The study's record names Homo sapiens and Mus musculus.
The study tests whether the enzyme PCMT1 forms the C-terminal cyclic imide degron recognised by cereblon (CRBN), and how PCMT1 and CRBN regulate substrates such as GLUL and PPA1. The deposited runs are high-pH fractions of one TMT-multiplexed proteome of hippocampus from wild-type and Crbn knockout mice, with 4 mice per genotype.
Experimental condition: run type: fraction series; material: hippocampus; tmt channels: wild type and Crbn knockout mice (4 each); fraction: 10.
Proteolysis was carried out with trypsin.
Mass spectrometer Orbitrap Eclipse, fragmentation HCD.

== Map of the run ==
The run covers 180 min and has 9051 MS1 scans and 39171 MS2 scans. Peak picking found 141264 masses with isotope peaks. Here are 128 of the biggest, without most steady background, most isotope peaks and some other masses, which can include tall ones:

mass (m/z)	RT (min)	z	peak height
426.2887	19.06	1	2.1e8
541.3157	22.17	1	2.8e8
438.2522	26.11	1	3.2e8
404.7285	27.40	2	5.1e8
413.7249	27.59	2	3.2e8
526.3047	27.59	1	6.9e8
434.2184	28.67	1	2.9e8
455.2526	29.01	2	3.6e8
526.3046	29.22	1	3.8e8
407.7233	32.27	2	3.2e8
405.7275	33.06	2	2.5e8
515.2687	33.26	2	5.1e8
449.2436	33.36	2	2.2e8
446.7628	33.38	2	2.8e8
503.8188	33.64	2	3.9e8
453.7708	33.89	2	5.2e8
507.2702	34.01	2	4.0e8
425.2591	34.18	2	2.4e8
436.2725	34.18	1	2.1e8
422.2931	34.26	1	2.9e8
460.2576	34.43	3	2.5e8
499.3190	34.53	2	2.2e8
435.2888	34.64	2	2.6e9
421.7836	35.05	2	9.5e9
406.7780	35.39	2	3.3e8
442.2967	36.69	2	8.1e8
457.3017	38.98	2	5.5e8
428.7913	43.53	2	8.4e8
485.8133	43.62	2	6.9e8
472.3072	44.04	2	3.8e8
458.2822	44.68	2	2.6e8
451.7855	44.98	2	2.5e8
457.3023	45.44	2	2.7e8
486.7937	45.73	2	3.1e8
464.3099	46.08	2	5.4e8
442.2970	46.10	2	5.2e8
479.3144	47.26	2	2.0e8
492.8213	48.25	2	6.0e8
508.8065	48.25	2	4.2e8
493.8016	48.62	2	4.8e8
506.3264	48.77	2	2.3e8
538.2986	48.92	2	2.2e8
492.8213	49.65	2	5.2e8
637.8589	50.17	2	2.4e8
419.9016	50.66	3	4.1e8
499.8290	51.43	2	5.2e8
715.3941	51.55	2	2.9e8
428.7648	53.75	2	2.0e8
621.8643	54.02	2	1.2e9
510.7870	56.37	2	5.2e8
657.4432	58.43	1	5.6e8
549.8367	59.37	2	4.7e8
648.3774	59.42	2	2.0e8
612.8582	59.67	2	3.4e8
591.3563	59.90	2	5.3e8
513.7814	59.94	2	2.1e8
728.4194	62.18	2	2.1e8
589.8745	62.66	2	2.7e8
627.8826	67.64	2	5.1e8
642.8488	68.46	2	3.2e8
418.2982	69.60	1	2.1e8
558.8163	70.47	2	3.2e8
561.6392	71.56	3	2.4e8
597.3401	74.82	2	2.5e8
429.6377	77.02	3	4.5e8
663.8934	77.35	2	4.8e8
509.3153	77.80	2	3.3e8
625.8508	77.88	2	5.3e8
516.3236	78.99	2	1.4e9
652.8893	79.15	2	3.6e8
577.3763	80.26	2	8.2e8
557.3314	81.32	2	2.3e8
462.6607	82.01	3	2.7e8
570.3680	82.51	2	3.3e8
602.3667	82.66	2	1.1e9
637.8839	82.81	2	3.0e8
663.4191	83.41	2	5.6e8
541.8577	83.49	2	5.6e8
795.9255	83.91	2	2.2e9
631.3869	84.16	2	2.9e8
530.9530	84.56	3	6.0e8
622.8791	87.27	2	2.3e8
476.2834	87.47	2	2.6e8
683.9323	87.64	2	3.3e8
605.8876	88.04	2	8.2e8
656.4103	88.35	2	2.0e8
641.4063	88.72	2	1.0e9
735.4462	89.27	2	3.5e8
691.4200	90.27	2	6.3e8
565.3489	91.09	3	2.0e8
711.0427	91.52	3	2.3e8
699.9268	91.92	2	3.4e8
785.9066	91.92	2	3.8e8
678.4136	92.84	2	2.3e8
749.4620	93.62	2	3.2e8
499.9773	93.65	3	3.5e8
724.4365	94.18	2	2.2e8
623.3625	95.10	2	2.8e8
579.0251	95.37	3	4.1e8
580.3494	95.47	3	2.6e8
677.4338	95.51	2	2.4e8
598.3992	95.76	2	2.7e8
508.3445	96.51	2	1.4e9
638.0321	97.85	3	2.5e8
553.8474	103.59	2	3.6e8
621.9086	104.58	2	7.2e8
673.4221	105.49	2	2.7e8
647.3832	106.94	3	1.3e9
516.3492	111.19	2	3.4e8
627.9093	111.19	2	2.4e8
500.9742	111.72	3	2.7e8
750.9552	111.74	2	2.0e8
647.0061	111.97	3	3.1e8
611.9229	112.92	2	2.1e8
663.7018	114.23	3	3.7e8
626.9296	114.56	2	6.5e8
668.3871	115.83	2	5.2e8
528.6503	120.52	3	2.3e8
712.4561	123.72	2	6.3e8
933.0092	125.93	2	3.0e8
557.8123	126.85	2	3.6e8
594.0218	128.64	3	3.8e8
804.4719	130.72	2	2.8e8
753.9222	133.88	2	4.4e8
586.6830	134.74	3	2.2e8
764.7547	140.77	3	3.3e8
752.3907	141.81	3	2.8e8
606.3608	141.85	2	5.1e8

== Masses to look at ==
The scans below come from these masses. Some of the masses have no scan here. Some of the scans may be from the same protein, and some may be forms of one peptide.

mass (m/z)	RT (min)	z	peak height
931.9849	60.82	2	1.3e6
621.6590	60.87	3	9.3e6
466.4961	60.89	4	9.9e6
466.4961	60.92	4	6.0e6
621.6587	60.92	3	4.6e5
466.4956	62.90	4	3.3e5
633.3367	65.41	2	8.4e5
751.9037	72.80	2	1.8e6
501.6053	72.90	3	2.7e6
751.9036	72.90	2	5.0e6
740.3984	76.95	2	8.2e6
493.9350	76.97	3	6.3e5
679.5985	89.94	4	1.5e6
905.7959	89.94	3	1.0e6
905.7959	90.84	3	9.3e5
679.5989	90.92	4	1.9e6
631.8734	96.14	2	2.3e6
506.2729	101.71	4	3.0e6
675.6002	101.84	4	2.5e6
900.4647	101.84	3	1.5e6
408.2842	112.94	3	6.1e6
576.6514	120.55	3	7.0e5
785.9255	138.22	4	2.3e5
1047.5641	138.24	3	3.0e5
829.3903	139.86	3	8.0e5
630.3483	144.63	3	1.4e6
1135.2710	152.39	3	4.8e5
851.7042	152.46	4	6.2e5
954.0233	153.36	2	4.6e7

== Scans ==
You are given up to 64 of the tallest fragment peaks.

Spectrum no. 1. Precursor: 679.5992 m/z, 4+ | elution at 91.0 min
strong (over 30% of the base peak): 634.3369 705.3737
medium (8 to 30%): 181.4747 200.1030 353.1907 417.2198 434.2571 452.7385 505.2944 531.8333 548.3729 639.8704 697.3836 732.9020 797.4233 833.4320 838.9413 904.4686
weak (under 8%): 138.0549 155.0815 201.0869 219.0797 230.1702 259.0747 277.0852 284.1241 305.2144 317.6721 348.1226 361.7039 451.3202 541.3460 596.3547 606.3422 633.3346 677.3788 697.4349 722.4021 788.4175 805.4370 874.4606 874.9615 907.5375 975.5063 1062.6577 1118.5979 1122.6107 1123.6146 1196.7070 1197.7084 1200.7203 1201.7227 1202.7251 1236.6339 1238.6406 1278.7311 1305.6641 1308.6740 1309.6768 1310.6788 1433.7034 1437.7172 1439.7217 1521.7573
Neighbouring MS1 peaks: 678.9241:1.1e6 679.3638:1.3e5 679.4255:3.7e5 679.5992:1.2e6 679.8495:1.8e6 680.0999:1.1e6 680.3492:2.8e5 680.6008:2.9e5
Peak labels:
y(1)	451.3202
y(2)	548.3729
y(7)	1062.6577
y(7)(2+)	531.8333
y(8)(2+)	596.3547
y(9)	1278.7311
y(9)(2+)	639.8704
y(10)(2+)	697.3836
y(11)(2+)	732.9020
y(12)(2+)	797.4233
b(1)	434.2571
b(2)	505.2944
b(3)	634.3369
b(4)	705.3737
b(5)	833.4320
b(6)	904.4686
b(7)	975.5063
y(12)-18(2+)	788.4175
a(3)	606.3422
a(4)	677.3788
a(5)	805.4370
int AQ	200.1030
int AE	201.0869
int AM(ox)	219.0797
int M(ox)E-18	259.0747
int M(ox)E	277.0852
int AM(ox)E	348.1226
tag ion	305.2144
Best candidate: (tmtpro)-EAEAQAAM(ox)EAN(deam)SEGSLTRPK(tmtpro) - 0.99

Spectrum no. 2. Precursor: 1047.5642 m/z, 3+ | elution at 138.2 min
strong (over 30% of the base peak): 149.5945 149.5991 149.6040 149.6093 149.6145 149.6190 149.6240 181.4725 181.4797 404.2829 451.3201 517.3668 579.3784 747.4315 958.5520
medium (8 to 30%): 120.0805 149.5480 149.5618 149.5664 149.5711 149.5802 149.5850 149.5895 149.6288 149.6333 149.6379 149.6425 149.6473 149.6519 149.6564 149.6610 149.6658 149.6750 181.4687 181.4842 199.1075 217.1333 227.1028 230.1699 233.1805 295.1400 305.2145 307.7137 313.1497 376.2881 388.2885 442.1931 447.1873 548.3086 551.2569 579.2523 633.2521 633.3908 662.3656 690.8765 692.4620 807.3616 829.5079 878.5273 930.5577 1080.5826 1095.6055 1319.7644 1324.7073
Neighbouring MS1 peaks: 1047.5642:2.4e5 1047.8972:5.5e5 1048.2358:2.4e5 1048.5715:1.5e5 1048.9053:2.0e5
Peak labels:
y(1)	451.3201
y(2)	579.3784
y(3)	692.4620
y(5)	878.5273
y(7)	1080.5826
y(9)	1324.7073
b(1)	404.2829
b(2)	517.3668
b(5)	829.5079
b(6)	958.5520
b(7)	1095.6055
b(7)(2+)	548.3086
b(9)(2+)	662.3656
b(10)(2+)	690.8765
a(1)	376.2881
a(6)	930.5577
int PSQ-18	295.1400
int PSQ	313.1497
int PSQE	442.1931
int PFSN(deam)	447.1873
int PSQEH	579.2523
int PFSN(deam)GE	633.2521
immonium F	120.0805
tag ion	305.2145
Best candidate: (tmtpro)-VIPSQEHLDGPLPEPFSN(deam)GEIQK(tmtpro) - 0.95

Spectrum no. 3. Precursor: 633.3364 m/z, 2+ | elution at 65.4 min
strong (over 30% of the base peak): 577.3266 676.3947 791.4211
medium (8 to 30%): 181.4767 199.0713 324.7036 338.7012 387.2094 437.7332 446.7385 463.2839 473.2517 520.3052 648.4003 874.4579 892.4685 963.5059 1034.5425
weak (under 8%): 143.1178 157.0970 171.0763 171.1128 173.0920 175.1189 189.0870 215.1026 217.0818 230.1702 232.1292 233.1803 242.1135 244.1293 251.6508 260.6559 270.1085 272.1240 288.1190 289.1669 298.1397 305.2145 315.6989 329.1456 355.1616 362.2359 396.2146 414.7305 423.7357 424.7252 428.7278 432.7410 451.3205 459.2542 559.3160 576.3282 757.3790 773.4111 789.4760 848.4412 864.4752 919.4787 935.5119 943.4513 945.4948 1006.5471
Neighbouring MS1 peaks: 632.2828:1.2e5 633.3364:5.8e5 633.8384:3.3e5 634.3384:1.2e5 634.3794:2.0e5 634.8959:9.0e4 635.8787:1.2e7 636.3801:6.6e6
Peak labels:
y(3)	232.1292
b(1)	362.2359
b(2)	463.2839
b(3)	520.3052
b(4)	577.3266
b(5)	676.3947
b(6)	791.4211
b(7)	892.4685
b(8)	963.5059
b(9)	1034.5425
b(4)-18	559.3160
b(6)-18	773.4111
b(7)-18	874.4579
b(8)-18	945.4948
a(5)	648.4003
a(7)	864.4752
a(8)	935.5119
a(9)	1006.5471
int AV-28	143.1178
int GV	157.0970
int AV	171.1128
int TA	173.0920
int DT-28	189.0870
int DT-18	199.0713
int VD	215.1026
int DT	217.0818
int TAA	244.1293
int DTA-18	270.1085
int GVD	272.1240
int DTA	288.1190
int GGVD	329.1456
tag ion	305.2145
Best candidate: (tmtpro)-GTGGVDTAAVGG - 0.99

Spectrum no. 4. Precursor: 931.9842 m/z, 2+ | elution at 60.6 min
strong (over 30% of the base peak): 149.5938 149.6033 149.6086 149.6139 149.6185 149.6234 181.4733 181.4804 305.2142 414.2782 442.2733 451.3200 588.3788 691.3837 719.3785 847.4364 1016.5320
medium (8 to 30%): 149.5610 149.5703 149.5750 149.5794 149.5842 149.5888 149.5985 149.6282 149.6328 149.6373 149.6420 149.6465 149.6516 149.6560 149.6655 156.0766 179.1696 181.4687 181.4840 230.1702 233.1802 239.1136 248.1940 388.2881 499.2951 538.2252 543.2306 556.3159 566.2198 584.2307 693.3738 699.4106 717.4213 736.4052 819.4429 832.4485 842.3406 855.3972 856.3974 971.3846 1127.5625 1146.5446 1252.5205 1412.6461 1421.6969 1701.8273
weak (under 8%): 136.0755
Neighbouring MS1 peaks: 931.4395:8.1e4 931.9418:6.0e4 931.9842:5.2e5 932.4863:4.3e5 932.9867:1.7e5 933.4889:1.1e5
Peak labels:
y(1)	451.3200
y(2)	588.3788
y(3)	717.4213
y(4)	832.4485
y(6)	1016.5320
y(10)	1421.6969
b(1)	442.2733
b(2)	499.2951
b(3)	556.3159
b(4)	719.3785
b(5)	847.4364
b(8)	1146.5446
b(10)	1412.6461
y(3)-18	699.4106
y(7)-17	1127.5625
a(1)	414.2782
a(4)	691.3837
a(5)	819.4429
int PSDEH	566.2198
immonium Y	136.0755
tag ion	305.2142
Best candidate: (tmtpro)-HGGYQPSDEHK(tmtpro) - 0.99

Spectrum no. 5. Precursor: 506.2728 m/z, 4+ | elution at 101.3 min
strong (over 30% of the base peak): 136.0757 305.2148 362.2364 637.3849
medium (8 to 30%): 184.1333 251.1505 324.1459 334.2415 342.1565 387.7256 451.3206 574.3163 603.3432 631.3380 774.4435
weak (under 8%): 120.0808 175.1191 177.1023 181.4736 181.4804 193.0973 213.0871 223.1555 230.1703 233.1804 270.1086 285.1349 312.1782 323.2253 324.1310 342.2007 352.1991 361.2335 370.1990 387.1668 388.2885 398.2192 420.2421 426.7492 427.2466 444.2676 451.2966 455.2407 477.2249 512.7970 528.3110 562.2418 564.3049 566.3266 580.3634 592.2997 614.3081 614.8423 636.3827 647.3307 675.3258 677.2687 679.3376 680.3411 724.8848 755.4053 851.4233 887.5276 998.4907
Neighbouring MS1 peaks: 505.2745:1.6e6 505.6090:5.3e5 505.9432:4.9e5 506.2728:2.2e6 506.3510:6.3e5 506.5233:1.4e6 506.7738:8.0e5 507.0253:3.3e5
Peak labels:
y(1)	451.3206
y(2)	580.3634
y(3)	637.3849
y(4)	774.4435
y(4)(2+)	387.7256
y(5)	887.5276
y(5)(2+)	444.2676
y(6)(2+)	512.7970
y(6)(3+)	342.2007
y(8)(2+)	614.8423
y(10)(2+)	724.8848
b(1)	362.2364
b(3)	574.3163
b(4)	631.3380
b(6)	851.4233
b(7)	998.4907
b(4)-17	614.3081
a(1)	334.2415
a(4)	603.3432
int PN(deam)	213.0871
int HL-28	223.1555
int HL	251.1505
int PN(deam)G	270.1086
int FH	285.1349
int HGE	324.1310
int GFH	342.1565
int FHL	398.2192
int GFHL	455.2407
immonium F	120.0808
immonium Y	136.0757
tag ion	305.2148
Best candidate: (tmtpro)-GPN(deam)GYGFHLHGEK(tmtpro) - 0.95

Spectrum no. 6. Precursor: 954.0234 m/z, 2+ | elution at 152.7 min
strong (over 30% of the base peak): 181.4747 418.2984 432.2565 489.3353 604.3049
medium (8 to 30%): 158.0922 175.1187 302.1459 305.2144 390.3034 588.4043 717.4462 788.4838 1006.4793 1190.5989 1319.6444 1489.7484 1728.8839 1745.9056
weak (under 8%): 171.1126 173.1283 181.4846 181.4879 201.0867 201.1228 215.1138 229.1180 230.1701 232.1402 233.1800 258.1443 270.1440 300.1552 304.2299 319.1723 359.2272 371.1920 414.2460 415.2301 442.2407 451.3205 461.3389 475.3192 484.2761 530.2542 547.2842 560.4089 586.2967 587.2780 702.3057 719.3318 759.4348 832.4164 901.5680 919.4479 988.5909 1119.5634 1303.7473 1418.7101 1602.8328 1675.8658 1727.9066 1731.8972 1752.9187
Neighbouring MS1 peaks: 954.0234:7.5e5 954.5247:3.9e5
Peak labels:
y(1)	175.1187
y(2)	232.1402
y(3)	319.1723
y(4)	432.2565
y(5)	547.2842
y(6)	604.3049
y(7)	719.3318
y(8)	832.4164
y(9)	919.4479
y(10)	1006.4793
y(11)	1119.5634
y(12)	1190.5989
y(13)	1319.6444
y(14)	1418.7101
y(15)	1489.7484
b(1)	418.2984
b(2)	489.3353
b(3)	588.4043
b(4)	717.4462
b(5)	788.4838
b(6)	901.5680
b(7)	988.5909
b(10)	1303.7473
y(1)-17	158.0922
y(2)-17	215.1138
y(3)-17	302.1459
y(4)-18	414.2460
y(4)-17	415.2301
y(5)-17	530.2542
y(6)-18	586.2967
y(6)-17	587.2780
y(7)-17	702.3057
a(1)	390.3034
a(2)	461.3389
a(3)	560.4089
int AV	171.1126
int LS-28	173.1283
int EA	201.0867
int LS	201.1228
int VE	229.1180
int LSG	258.1443
int AVE	300.1552
int AVEA	371.1920
tag ion	305.2144
Best candidate: (tmtpro)-LAVEALSSLDGDLSGR - 0.99

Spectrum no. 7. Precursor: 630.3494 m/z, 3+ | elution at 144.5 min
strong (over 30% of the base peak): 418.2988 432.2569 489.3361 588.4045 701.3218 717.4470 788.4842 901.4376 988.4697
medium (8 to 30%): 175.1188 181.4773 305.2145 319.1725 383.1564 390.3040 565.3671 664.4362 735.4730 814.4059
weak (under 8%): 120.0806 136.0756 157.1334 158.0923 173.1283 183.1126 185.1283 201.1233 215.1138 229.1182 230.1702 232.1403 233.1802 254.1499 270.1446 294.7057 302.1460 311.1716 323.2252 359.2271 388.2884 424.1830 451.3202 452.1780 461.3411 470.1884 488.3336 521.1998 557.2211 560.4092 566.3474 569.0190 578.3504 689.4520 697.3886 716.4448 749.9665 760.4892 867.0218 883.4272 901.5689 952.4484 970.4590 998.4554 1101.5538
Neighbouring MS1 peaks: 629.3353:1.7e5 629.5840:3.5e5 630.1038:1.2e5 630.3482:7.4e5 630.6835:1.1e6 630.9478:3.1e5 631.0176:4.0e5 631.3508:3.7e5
Peak labels:
y(1)	175.1188
y(2)	232.1403
y(3)	319.1725
y(4)	432.2569
y(7)	701.3218
y(8)	814.4059
y(9)	901.4376
y(10)	988.4697
y(11)	1101.5538
b(1)	418.2988
b(2)	489.3361
b(3)	588.4045
b(4)	717.4470
b(5)	788.4842
b(6)	901.5689
y(1)-17	158.0923
y(2)-17	215.1138
y(3)-17	302.1460
y(9)-18	883.4272
y(10)-18	970.4590
a(1)	390.3040
a(2)	461.3411
a(3)	560.4092
a(4)	689.4520
a(5)	760.4892
int AL-28	157.1334
int LS-28	173.1283
int LS-18	183.1126
int AL	185.1283
int LS	201.1233
int VE	229.1182
int LD(-h2o)GD	383.1564
tag ion	305.2145
Best candidate: (tmtpro)-LAVEALSSLD(-h2o)GDLSGR - 0.45 / (tmtpro)-LAVEALSSLDGD(-h2o)LSGR - 0.45

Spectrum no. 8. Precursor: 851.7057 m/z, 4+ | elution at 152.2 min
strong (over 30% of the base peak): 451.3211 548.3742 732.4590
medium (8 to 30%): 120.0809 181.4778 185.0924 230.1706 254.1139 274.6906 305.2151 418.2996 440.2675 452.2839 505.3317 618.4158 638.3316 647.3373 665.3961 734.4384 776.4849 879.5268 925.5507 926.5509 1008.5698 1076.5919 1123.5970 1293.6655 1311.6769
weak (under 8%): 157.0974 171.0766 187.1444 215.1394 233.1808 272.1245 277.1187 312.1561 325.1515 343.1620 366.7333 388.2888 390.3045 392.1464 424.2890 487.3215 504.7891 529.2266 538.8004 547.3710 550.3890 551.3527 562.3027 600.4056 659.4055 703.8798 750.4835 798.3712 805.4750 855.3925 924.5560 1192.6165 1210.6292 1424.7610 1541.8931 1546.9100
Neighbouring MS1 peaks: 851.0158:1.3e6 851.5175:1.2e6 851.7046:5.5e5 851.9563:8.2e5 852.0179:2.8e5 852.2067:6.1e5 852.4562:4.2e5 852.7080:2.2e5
Peak labels:
y(1)	451.3211
y(2)	548.3742
y(2)(2+)	274.6906
y(4)	734.4384
y(5)	805.4750
y(8)	1076.5919
y(8)(2+)	538.8004
b(1)	418.2996
b(2)	505.3317
b(3)	618.4158
b(4)	732.4590
b(5)	879.5268
b(6)	1008.5698
b(7)	1123.5970
b(8)	1210.6292
b(9)	1311.6769
b(10)	1424.7610
y(3)-18	659.4055
b(2)-18	487.3215
b(3)-18	600.4056
b(8)-18	1192.6165
b(9)-18	1293.6655
a(1)	390.3045
int PS-28	157.0974
int PS	185.0924
int TL-28	187.1444
int TL	215.1394
int PSS-18	254.1139
int PSS	272.1245
int FE	277.1187
int PSSA	343.1620
int FED	392.1464
int PSSAGE	529.2266
immonium F	120.0809
tag ion	305.2151
Best candidate: (tmtpro)-LSLNFEDSTLSTATTLESIPSSAGEPK(tmtpro) - 0.99

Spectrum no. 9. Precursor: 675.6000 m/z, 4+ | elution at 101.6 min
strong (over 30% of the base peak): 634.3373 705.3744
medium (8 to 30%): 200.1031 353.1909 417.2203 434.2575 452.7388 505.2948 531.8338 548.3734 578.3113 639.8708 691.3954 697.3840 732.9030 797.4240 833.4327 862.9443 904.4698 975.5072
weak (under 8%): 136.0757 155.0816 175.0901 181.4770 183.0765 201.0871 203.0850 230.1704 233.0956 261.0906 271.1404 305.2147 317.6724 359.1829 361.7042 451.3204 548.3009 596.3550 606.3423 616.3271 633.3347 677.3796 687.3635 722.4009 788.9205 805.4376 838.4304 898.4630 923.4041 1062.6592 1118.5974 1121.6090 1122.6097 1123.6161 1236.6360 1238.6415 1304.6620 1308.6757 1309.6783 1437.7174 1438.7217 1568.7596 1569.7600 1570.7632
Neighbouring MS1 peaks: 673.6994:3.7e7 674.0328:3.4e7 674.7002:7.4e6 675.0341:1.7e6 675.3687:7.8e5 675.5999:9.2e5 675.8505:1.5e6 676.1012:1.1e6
Compared with scan 1, the neutral mass is about 16.00 Da lighter. Recurring here: that scan's y(2), y(7), y(7)(2+), y(8)(2+), y(9)(2+), y(10)(2+), y(11)(2+) and y(12)(2+).
Peak labels:
y(1)	451.3204
y(2)	548.3734
y(7)	1062.6592
y(7)(2+)	531.8338
y(8)(2+)	596.3550
y(9)(2+)	639.8708
y(10)(2+)	697.3840
y(11)(2+)	732.9030
y(12)(2+)	797.4240
y(13)(2+)	862.9443
y(14)(2+)	898.4630
b(1)	434.2575
b(2)	505.2948
b(3)	634.3373
b(4)	705.3744
b(5)	833.4327
b(6)	904.4698
b(7)	975.5072
b(3)-18	616.3271
b(4)-18	687.3635
a(3)	606.3423
a(4)	677.3796
a(5)	805.4376
int AM-28	175.0901
int AE-18	183.0765
int AQ	200.1031
int AE	201.0871
int AM	203.0850
int ME-28	233.0956
int ME	261.0906
int AQA	271.1404
tag ion	305.2147
Best candidate: (tmtpro)-EAEAQAAMEAN(deam)SEGSLTRPK(tmtpro) - 0.99

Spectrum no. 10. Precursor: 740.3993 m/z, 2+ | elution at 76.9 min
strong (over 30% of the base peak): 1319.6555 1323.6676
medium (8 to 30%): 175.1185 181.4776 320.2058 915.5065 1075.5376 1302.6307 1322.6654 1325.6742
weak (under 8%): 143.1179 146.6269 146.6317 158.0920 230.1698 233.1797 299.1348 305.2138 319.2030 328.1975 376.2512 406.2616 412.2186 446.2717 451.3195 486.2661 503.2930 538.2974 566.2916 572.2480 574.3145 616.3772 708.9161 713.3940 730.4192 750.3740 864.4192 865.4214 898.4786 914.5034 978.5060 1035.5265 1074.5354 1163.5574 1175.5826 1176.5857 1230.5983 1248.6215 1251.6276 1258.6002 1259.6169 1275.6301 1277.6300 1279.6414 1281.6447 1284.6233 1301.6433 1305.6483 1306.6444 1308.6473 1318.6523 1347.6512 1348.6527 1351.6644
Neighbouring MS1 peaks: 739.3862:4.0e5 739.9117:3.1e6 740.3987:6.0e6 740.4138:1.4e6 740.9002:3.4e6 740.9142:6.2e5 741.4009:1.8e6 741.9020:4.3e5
Peak labels:
y(1)	175.1185
y(4)	446.2717
y(5)	503.2930
y(6)	616.3772
y(7)	730.4192
y(9)	914.5034
y(10)	1074.5354
b(1)	406.2616
b(2)	566.2916
b(4)	750.3740
b(5)	864.4192
y(1)-17	158.0920
y(3)-17	328.1975
y(5)-17	486.2661
y(7)-17	713.3940
a(2)	538.2974
tag ion	305.2138
Best candidate: (tmtpro)-TC(cam)PSNLGTGLR - 0.99

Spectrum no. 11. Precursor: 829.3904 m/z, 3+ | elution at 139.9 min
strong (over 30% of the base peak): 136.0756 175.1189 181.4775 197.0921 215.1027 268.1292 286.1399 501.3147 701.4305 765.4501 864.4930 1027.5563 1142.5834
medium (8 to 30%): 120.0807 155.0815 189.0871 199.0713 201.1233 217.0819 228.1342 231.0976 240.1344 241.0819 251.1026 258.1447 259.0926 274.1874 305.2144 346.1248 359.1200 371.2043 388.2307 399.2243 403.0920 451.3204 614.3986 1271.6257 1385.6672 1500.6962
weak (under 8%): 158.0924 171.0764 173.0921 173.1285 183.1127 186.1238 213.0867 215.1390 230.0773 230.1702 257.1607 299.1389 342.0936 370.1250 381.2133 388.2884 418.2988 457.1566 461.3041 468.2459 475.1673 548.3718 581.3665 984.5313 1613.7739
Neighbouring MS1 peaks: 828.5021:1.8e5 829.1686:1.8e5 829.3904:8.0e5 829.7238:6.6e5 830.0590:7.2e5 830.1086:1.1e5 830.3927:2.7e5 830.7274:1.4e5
Peak labels:
y(1)	175.1189
y(2)	274.1874
y(3)	388.2307
y(4)	501.3147
y(5)	614.3986
y(6)	701.4305
y(7)	864.4930
y(8)	1027.5563
y(9)	1142.5834
y(10)	1271.6257
y(11)	1385.6672
y(12)	1500.6962
y(13)	1613.7739
b(2)	215.1027
b(3)	286.1399
b(4)	399.2243
y(1)-17	158.0924
y(2)-17	257.1607
y(3)-17	371.2043
b(2)-18	197.0921
b(3)-18	268.1292
b(4)-18	381.2133
b(5)-18	468.2459
a(3)	258.1447
int TA-18	155.0815
int TA	173.0921
int LS-28	173.1285
int LS-18	183.1127
int SE-28	189.0871
int SE-18	199.0713
int LS	201.1233
int SE	217.0819
int LN	228.1342
int DN	230.0773
int EE-28	231.0976
int EE-18	241.0819
int YS	251.1026
int EE	259.0926
int SEE	346.1248
int DNE	359.1200
int SEEE	475.1673
immonium Y	136.0756
Best candidate: (ac)-ATALSEEELDNEDYYSLLNVR - 0.99

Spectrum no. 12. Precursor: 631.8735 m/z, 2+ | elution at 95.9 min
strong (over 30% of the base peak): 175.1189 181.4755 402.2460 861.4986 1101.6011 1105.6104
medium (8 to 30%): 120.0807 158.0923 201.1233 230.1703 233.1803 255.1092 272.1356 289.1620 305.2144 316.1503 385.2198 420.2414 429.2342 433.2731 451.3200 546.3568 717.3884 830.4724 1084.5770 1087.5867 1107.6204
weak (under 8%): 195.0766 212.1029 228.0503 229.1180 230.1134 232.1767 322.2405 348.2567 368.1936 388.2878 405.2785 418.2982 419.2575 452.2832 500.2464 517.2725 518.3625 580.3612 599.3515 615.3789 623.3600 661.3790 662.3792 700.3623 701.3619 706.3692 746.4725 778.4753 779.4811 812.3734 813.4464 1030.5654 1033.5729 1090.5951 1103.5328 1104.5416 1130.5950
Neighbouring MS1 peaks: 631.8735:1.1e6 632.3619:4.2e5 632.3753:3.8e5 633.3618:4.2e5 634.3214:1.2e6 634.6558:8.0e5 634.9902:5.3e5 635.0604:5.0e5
Peak labels:
y(1)	175.1189
y(2)	289.1620
y(3)	402.2460
y(4)	517.2725
y(6)	717.3884
y(7)	830.4724
b(1)	433.2731
b(2)	546.3568
b(4)	746.4725
b(5)	861.4986
y(1)-17	158.0923
y(2)-17	272.1356
y(3)-17	385.2198
y(4)-17	500.2464
y(6)-17	700.3623
y(7)-17	813.4464
b(3)-18	615.3789
a(1)	405.2785
a(2)	518.3625
parent-17(2+)	623.3600
int LS	201.1233
int LD	229.1180
int SLD	316.1503
int LSLD	429.2342
tag ion	305.2144
Best candidate: (tmtpro)-QLSLDINR - 0.99

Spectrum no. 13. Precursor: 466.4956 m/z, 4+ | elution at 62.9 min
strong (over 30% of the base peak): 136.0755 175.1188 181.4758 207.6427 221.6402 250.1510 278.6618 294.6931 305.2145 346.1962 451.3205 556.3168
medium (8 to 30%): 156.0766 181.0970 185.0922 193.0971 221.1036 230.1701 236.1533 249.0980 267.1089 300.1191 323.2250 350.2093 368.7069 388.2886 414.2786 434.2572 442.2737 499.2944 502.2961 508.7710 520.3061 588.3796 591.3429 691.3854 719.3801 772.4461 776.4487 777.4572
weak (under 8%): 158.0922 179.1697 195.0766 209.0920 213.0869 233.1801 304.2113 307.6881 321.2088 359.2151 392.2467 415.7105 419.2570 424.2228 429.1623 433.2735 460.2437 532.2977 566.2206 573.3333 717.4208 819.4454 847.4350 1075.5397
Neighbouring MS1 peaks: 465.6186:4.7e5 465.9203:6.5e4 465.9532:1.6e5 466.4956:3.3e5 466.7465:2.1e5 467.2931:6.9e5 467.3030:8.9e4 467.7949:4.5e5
The same neutral mass as scan 4, in a different charge state, but 2 min later. The peaks in common include scan 4's b(1), b(2), b(3), b(4), b(5), y(1), y(2) and y(3).
Peak labels:
y(1)	451.3205
y(2)	588.3796
y(2)(2+)	294.6931
y(3)	717.4208
y(3)(2+)	359.2151
y(5)(2+)	460.2437
y(6)(2+)	508.7710
b(1)	442.2737
b(1)(2+)	221.6402
b(2)	499.2944
b(2)(2+)	250.1510
b(3)	556.3168
b(3)(2+)	278.6618
b(4)	719.3801
b(5)	847.4350
b(5)(2+)	424.2228
y(3)-18(2+)	350.2093
b(5)-17(2+)	415.7105
a(1)	414.2786
a(4)	691.3854
a(5)	819.4454
int PS	185.0922
int EH-18	249.0980
int EH	267.1089
int PSD	300.1191
int PSDE	429.1623
int PSDEH	566.2206
immonium Y	136.0755
tag ion	305.2145
Best candidate: (tmtpro)-HGGYQPSDEHK(tmtpro) - 0.99

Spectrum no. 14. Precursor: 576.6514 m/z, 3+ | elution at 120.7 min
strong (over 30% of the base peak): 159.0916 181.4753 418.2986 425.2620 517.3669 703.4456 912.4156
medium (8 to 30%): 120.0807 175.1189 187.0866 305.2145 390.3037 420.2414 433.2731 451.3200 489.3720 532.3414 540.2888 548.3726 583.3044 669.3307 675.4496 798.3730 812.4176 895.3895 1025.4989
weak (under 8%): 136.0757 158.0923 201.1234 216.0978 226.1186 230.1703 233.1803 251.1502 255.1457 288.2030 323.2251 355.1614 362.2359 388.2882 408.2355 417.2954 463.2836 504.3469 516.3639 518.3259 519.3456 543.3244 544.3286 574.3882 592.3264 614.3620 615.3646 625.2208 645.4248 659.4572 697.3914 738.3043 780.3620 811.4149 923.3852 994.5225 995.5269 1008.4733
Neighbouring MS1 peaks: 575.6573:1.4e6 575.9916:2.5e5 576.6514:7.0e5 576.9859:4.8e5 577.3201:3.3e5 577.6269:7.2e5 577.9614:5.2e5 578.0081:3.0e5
Peak labels:
y(1)	175.1189
y(2)	288.2030
y(3)	425.2620
y(4)	540.2888
y(5)	669.3307
y(6)	798.3730
y(7)	912.4156
y(8)	1025.4989
b(1)	418.2986
b(2)	517.3669
b(3)	703.4456
y(1)-17	158.0923
y(3)-17	408.2355
y(6)-18	780.3620
y(7)-17	895.3895
y(8)-17	1008.4733
a(1)	390.3037
a(2)	489.3720
a(3)	675.4496
int HL	251.1502
immonium W	159.0916
tag ion	305.2145
Best candidate: (tmtpro)-LVWINEEDHLR - 0.99

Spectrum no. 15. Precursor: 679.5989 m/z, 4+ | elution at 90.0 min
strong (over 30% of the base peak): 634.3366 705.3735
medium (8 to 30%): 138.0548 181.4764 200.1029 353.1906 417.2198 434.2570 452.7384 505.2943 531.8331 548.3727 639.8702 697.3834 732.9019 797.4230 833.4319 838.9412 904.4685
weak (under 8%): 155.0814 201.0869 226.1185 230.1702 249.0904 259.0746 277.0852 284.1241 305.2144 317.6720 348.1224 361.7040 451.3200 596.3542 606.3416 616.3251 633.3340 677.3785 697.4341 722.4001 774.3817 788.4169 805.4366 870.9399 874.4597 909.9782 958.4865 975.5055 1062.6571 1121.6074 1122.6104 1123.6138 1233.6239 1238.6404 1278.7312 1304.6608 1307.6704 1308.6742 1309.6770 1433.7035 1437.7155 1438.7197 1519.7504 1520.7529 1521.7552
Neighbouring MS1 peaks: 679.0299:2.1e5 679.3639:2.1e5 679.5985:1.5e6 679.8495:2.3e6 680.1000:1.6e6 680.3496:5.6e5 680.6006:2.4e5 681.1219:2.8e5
The same precursor as scan 1. Shared peaks include that scan's y(7), y(7)(2+), y(8)(2+), y(9), y(9)(2+), y(10)(2+), y(11)(2+) and y(12)(2+).
Peak labels:
y(1)	451.3200
y(2)	548.3727
y(7)	1062.6571
y(7)(2+)	531.8331
y(8)(2+)	596.3542
y(9)	1278.7312
y(9)(2+)	639.8702
y(10)(2+)	697.3834
y(11)(2+)	732.9019
y(12)(2+)	797.4230
y(13)(2+)	870.9399
b(1)	434.2570
b(2)	505.2943
b(3)	634.3366
b(4)	705.3735
b(5)	833.4319
b(6)	904.4685
b(7)	975.5055
y(12)-18(2+)	788.4169
y(13)-64(2+)	838.9412
b(3)-18	616.3251
b(7)-17	958.4865
a(3)	606.3416
a(4)	677.3785
a(5)	805.4366
int AQ	200.1029
int AE	201.0869
int M(ox)E-28	249.0904
int M(ox)E-18	259.0746
int M(ox)E	277.0852
int AM(ox)E	348.1224
tag ion	305.2144
Best candidate: (tmtpro)-EAEAQAAM(ox)EAN(deam)SEGSLTRPK(tmtpro) - 0.99

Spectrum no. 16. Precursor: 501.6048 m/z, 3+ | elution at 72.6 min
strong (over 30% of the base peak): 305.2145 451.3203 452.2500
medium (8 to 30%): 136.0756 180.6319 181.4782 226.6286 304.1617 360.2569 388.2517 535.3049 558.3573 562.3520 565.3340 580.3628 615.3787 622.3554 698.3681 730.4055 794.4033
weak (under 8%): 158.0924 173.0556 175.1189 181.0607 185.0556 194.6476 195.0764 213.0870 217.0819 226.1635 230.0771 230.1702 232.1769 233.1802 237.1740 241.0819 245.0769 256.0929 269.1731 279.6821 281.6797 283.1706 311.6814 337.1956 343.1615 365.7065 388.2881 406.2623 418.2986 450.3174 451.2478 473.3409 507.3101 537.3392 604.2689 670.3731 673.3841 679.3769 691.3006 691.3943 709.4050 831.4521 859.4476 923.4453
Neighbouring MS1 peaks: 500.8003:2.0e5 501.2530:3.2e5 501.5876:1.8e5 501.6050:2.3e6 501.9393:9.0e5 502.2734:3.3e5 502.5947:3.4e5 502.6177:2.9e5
Peak labels:
y(1)	451.3203
y(1)(2+)	226.1635
y(2)	580.3628
y(3)	709.4050
b(1)	452.2500
b(2)	565.3340
b(3)	622.3554
b(4)	679.3769
b(5)	794.4033
b(6)	923.4453
y(2)-18	562.3520
y(2)-18(2+)	281.6797
y(3)-18	691.3943
b(3)-64	558.3573
b(4)-64	615.3787
b(5)-64	730.4055
b(6)-64	859.4476
a(2)	537.3392
int GD	173.0556
int DE-28	217.0819
int GGD	230.0771
int DE	245.0769
int LGGD	343.1615
tag ion	305.2145
Best candidate: (tmtpro)-M(ox)LGGDEEK(tmtpro) - 0.99

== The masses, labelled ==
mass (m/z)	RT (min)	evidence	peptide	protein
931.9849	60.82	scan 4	(tmtpro)-HGGYQPSDEHK(tmtpro)	Ckb
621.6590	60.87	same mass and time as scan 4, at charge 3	(tmtpro)-HGGYQPSDEHK(tmtpro)	Ckb
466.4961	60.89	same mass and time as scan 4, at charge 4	(tmtpro)-HGGYQPSDEHK(tmtpro)	Ckb
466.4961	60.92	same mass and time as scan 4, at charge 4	(tmtpro)-HGGYQPSDEHK(tmtpro)	Ckb
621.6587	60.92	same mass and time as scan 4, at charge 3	(tmtpro)-HGGYQPSDEHK(tmtpro)	Ckb
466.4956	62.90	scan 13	(tmtpro)-HGGYQPSDEHK(tmtpro)	Ckb
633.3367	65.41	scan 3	(tmtpro)-GTGGVDTAAVGG	Ckb
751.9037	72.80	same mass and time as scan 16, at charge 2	(tmtpro)-M(ox)LGGDEEK(tmtpro)	Cplx1
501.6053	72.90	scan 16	(tmtpro)-M(ox)LGGDEEK(tmtpro)	Cplx1
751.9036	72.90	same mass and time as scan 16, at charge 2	(tmtpro)-M(ox)LGGDEEK(tmtpro)	Cplx1
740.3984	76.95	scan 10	(tmtpro)-TC(cam)PSNLGTGLR	Ckb (or a close relative)
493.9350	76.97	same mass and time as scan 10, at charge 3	(tmtpro)-TC(cam)PSNLGTGLR	Ckb (or a close relative)
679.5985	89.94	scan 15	(tmtpro)-EAEAQAAM(ox)EAN(deam)SEGSLTRPK(tmtpro)	Cplx1
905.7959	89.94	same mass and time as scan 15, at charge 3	(tmtpro)-EAEAQAAM(ox)EAN(deam)SEGSLTRPK(tmtpro)	Cplx1
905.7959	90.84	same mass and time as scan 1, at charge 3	(tmtpro)-EAEAQAAM(ox)EAN(deam)SEGSLTRPK(tmtpro)	Cplx1
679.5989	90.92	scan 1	(tmtpro)-EAEAQAAM(ox)EAN(deam)SEGSLTRPK(tmtpro)	Cplx1
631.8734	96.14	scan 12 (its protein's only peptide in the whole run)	(tmtpro)-QLSLDINR	Brd3 (rests on one peptide)
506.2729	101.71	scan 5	(tmtpro)-GPN(deam)GYGFHLHGEK(tmtpro)	Nherf1
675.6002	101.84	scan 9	(tmtpro)-EAEAQAAMEAN(deam)SEGSLTRPK(tmtpro)	Cplx1
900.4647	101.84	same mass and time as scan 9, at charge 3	(tmtpro)-EAEAQAAMEAN(deam)SEGSLTRPK(tmtpro)	Cplx1
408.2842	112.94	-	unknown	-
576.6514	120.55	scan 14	(tmtpro)-LVWINEEDHLR	Ckb
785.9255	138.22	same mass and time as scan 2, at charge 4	(tmtpro)-VIPSQEHLDGPLPEPFSN(deam)GEIQK(tmtpro)	Nherf1
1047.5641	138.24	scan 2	(tmtpro)-VIPSQEHLDGPLPEPFSN(deam)GEIQK(tmtpro)	Nherf1
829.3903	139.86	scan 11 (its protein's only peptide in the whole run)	(ac)-ATALSEEELDNEDYYSLLNVR	Dnajc11 (rests on one peptide)
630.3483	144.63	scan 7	(tmtpro)-LAVEALSSLD(-h2o)GDLSGR (site uncertain)	Ckb
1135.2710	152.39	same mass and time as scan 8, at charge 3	(tmtpro)-LSLNFEDSTLSTATTLESIPSSAGEPK(tmtpro)	a variant or close relative of Syt7
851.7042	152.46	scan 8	(tmtpro)-LSLNFEDSTLSTATTLESIPSSAGEPK(tmtpro)	a variant or close relative of Syt7
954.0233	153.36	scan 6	(tmtpro)-LAVEALSSLDGDLSGR	Ckb

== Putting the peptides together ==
- Scans 1, 9, 15 and 16: 2 peptides of Complexin-1 (Cplx1, P63040). These scans cover residues 19-26 and 79-98 of its 134 residues.
- Scans 2 and 5: 2 peptides of Na(+)/H(+) exchange regulatory cofactor NHE-RF1 (Nherf1, P70441). These scans cover residues 20-32 and 239-261 of its 355 residues.
- Scans 3, 4, 6, 7, 10, 13 and 14: 5 peptides of Creatine kinase B-type (Ckb, Q04447). These scans cover residues 97-107, 157-172, 226-236, 282-292 and 321-332 of its 381 residues. 1 of the peptides could also come from a close relative.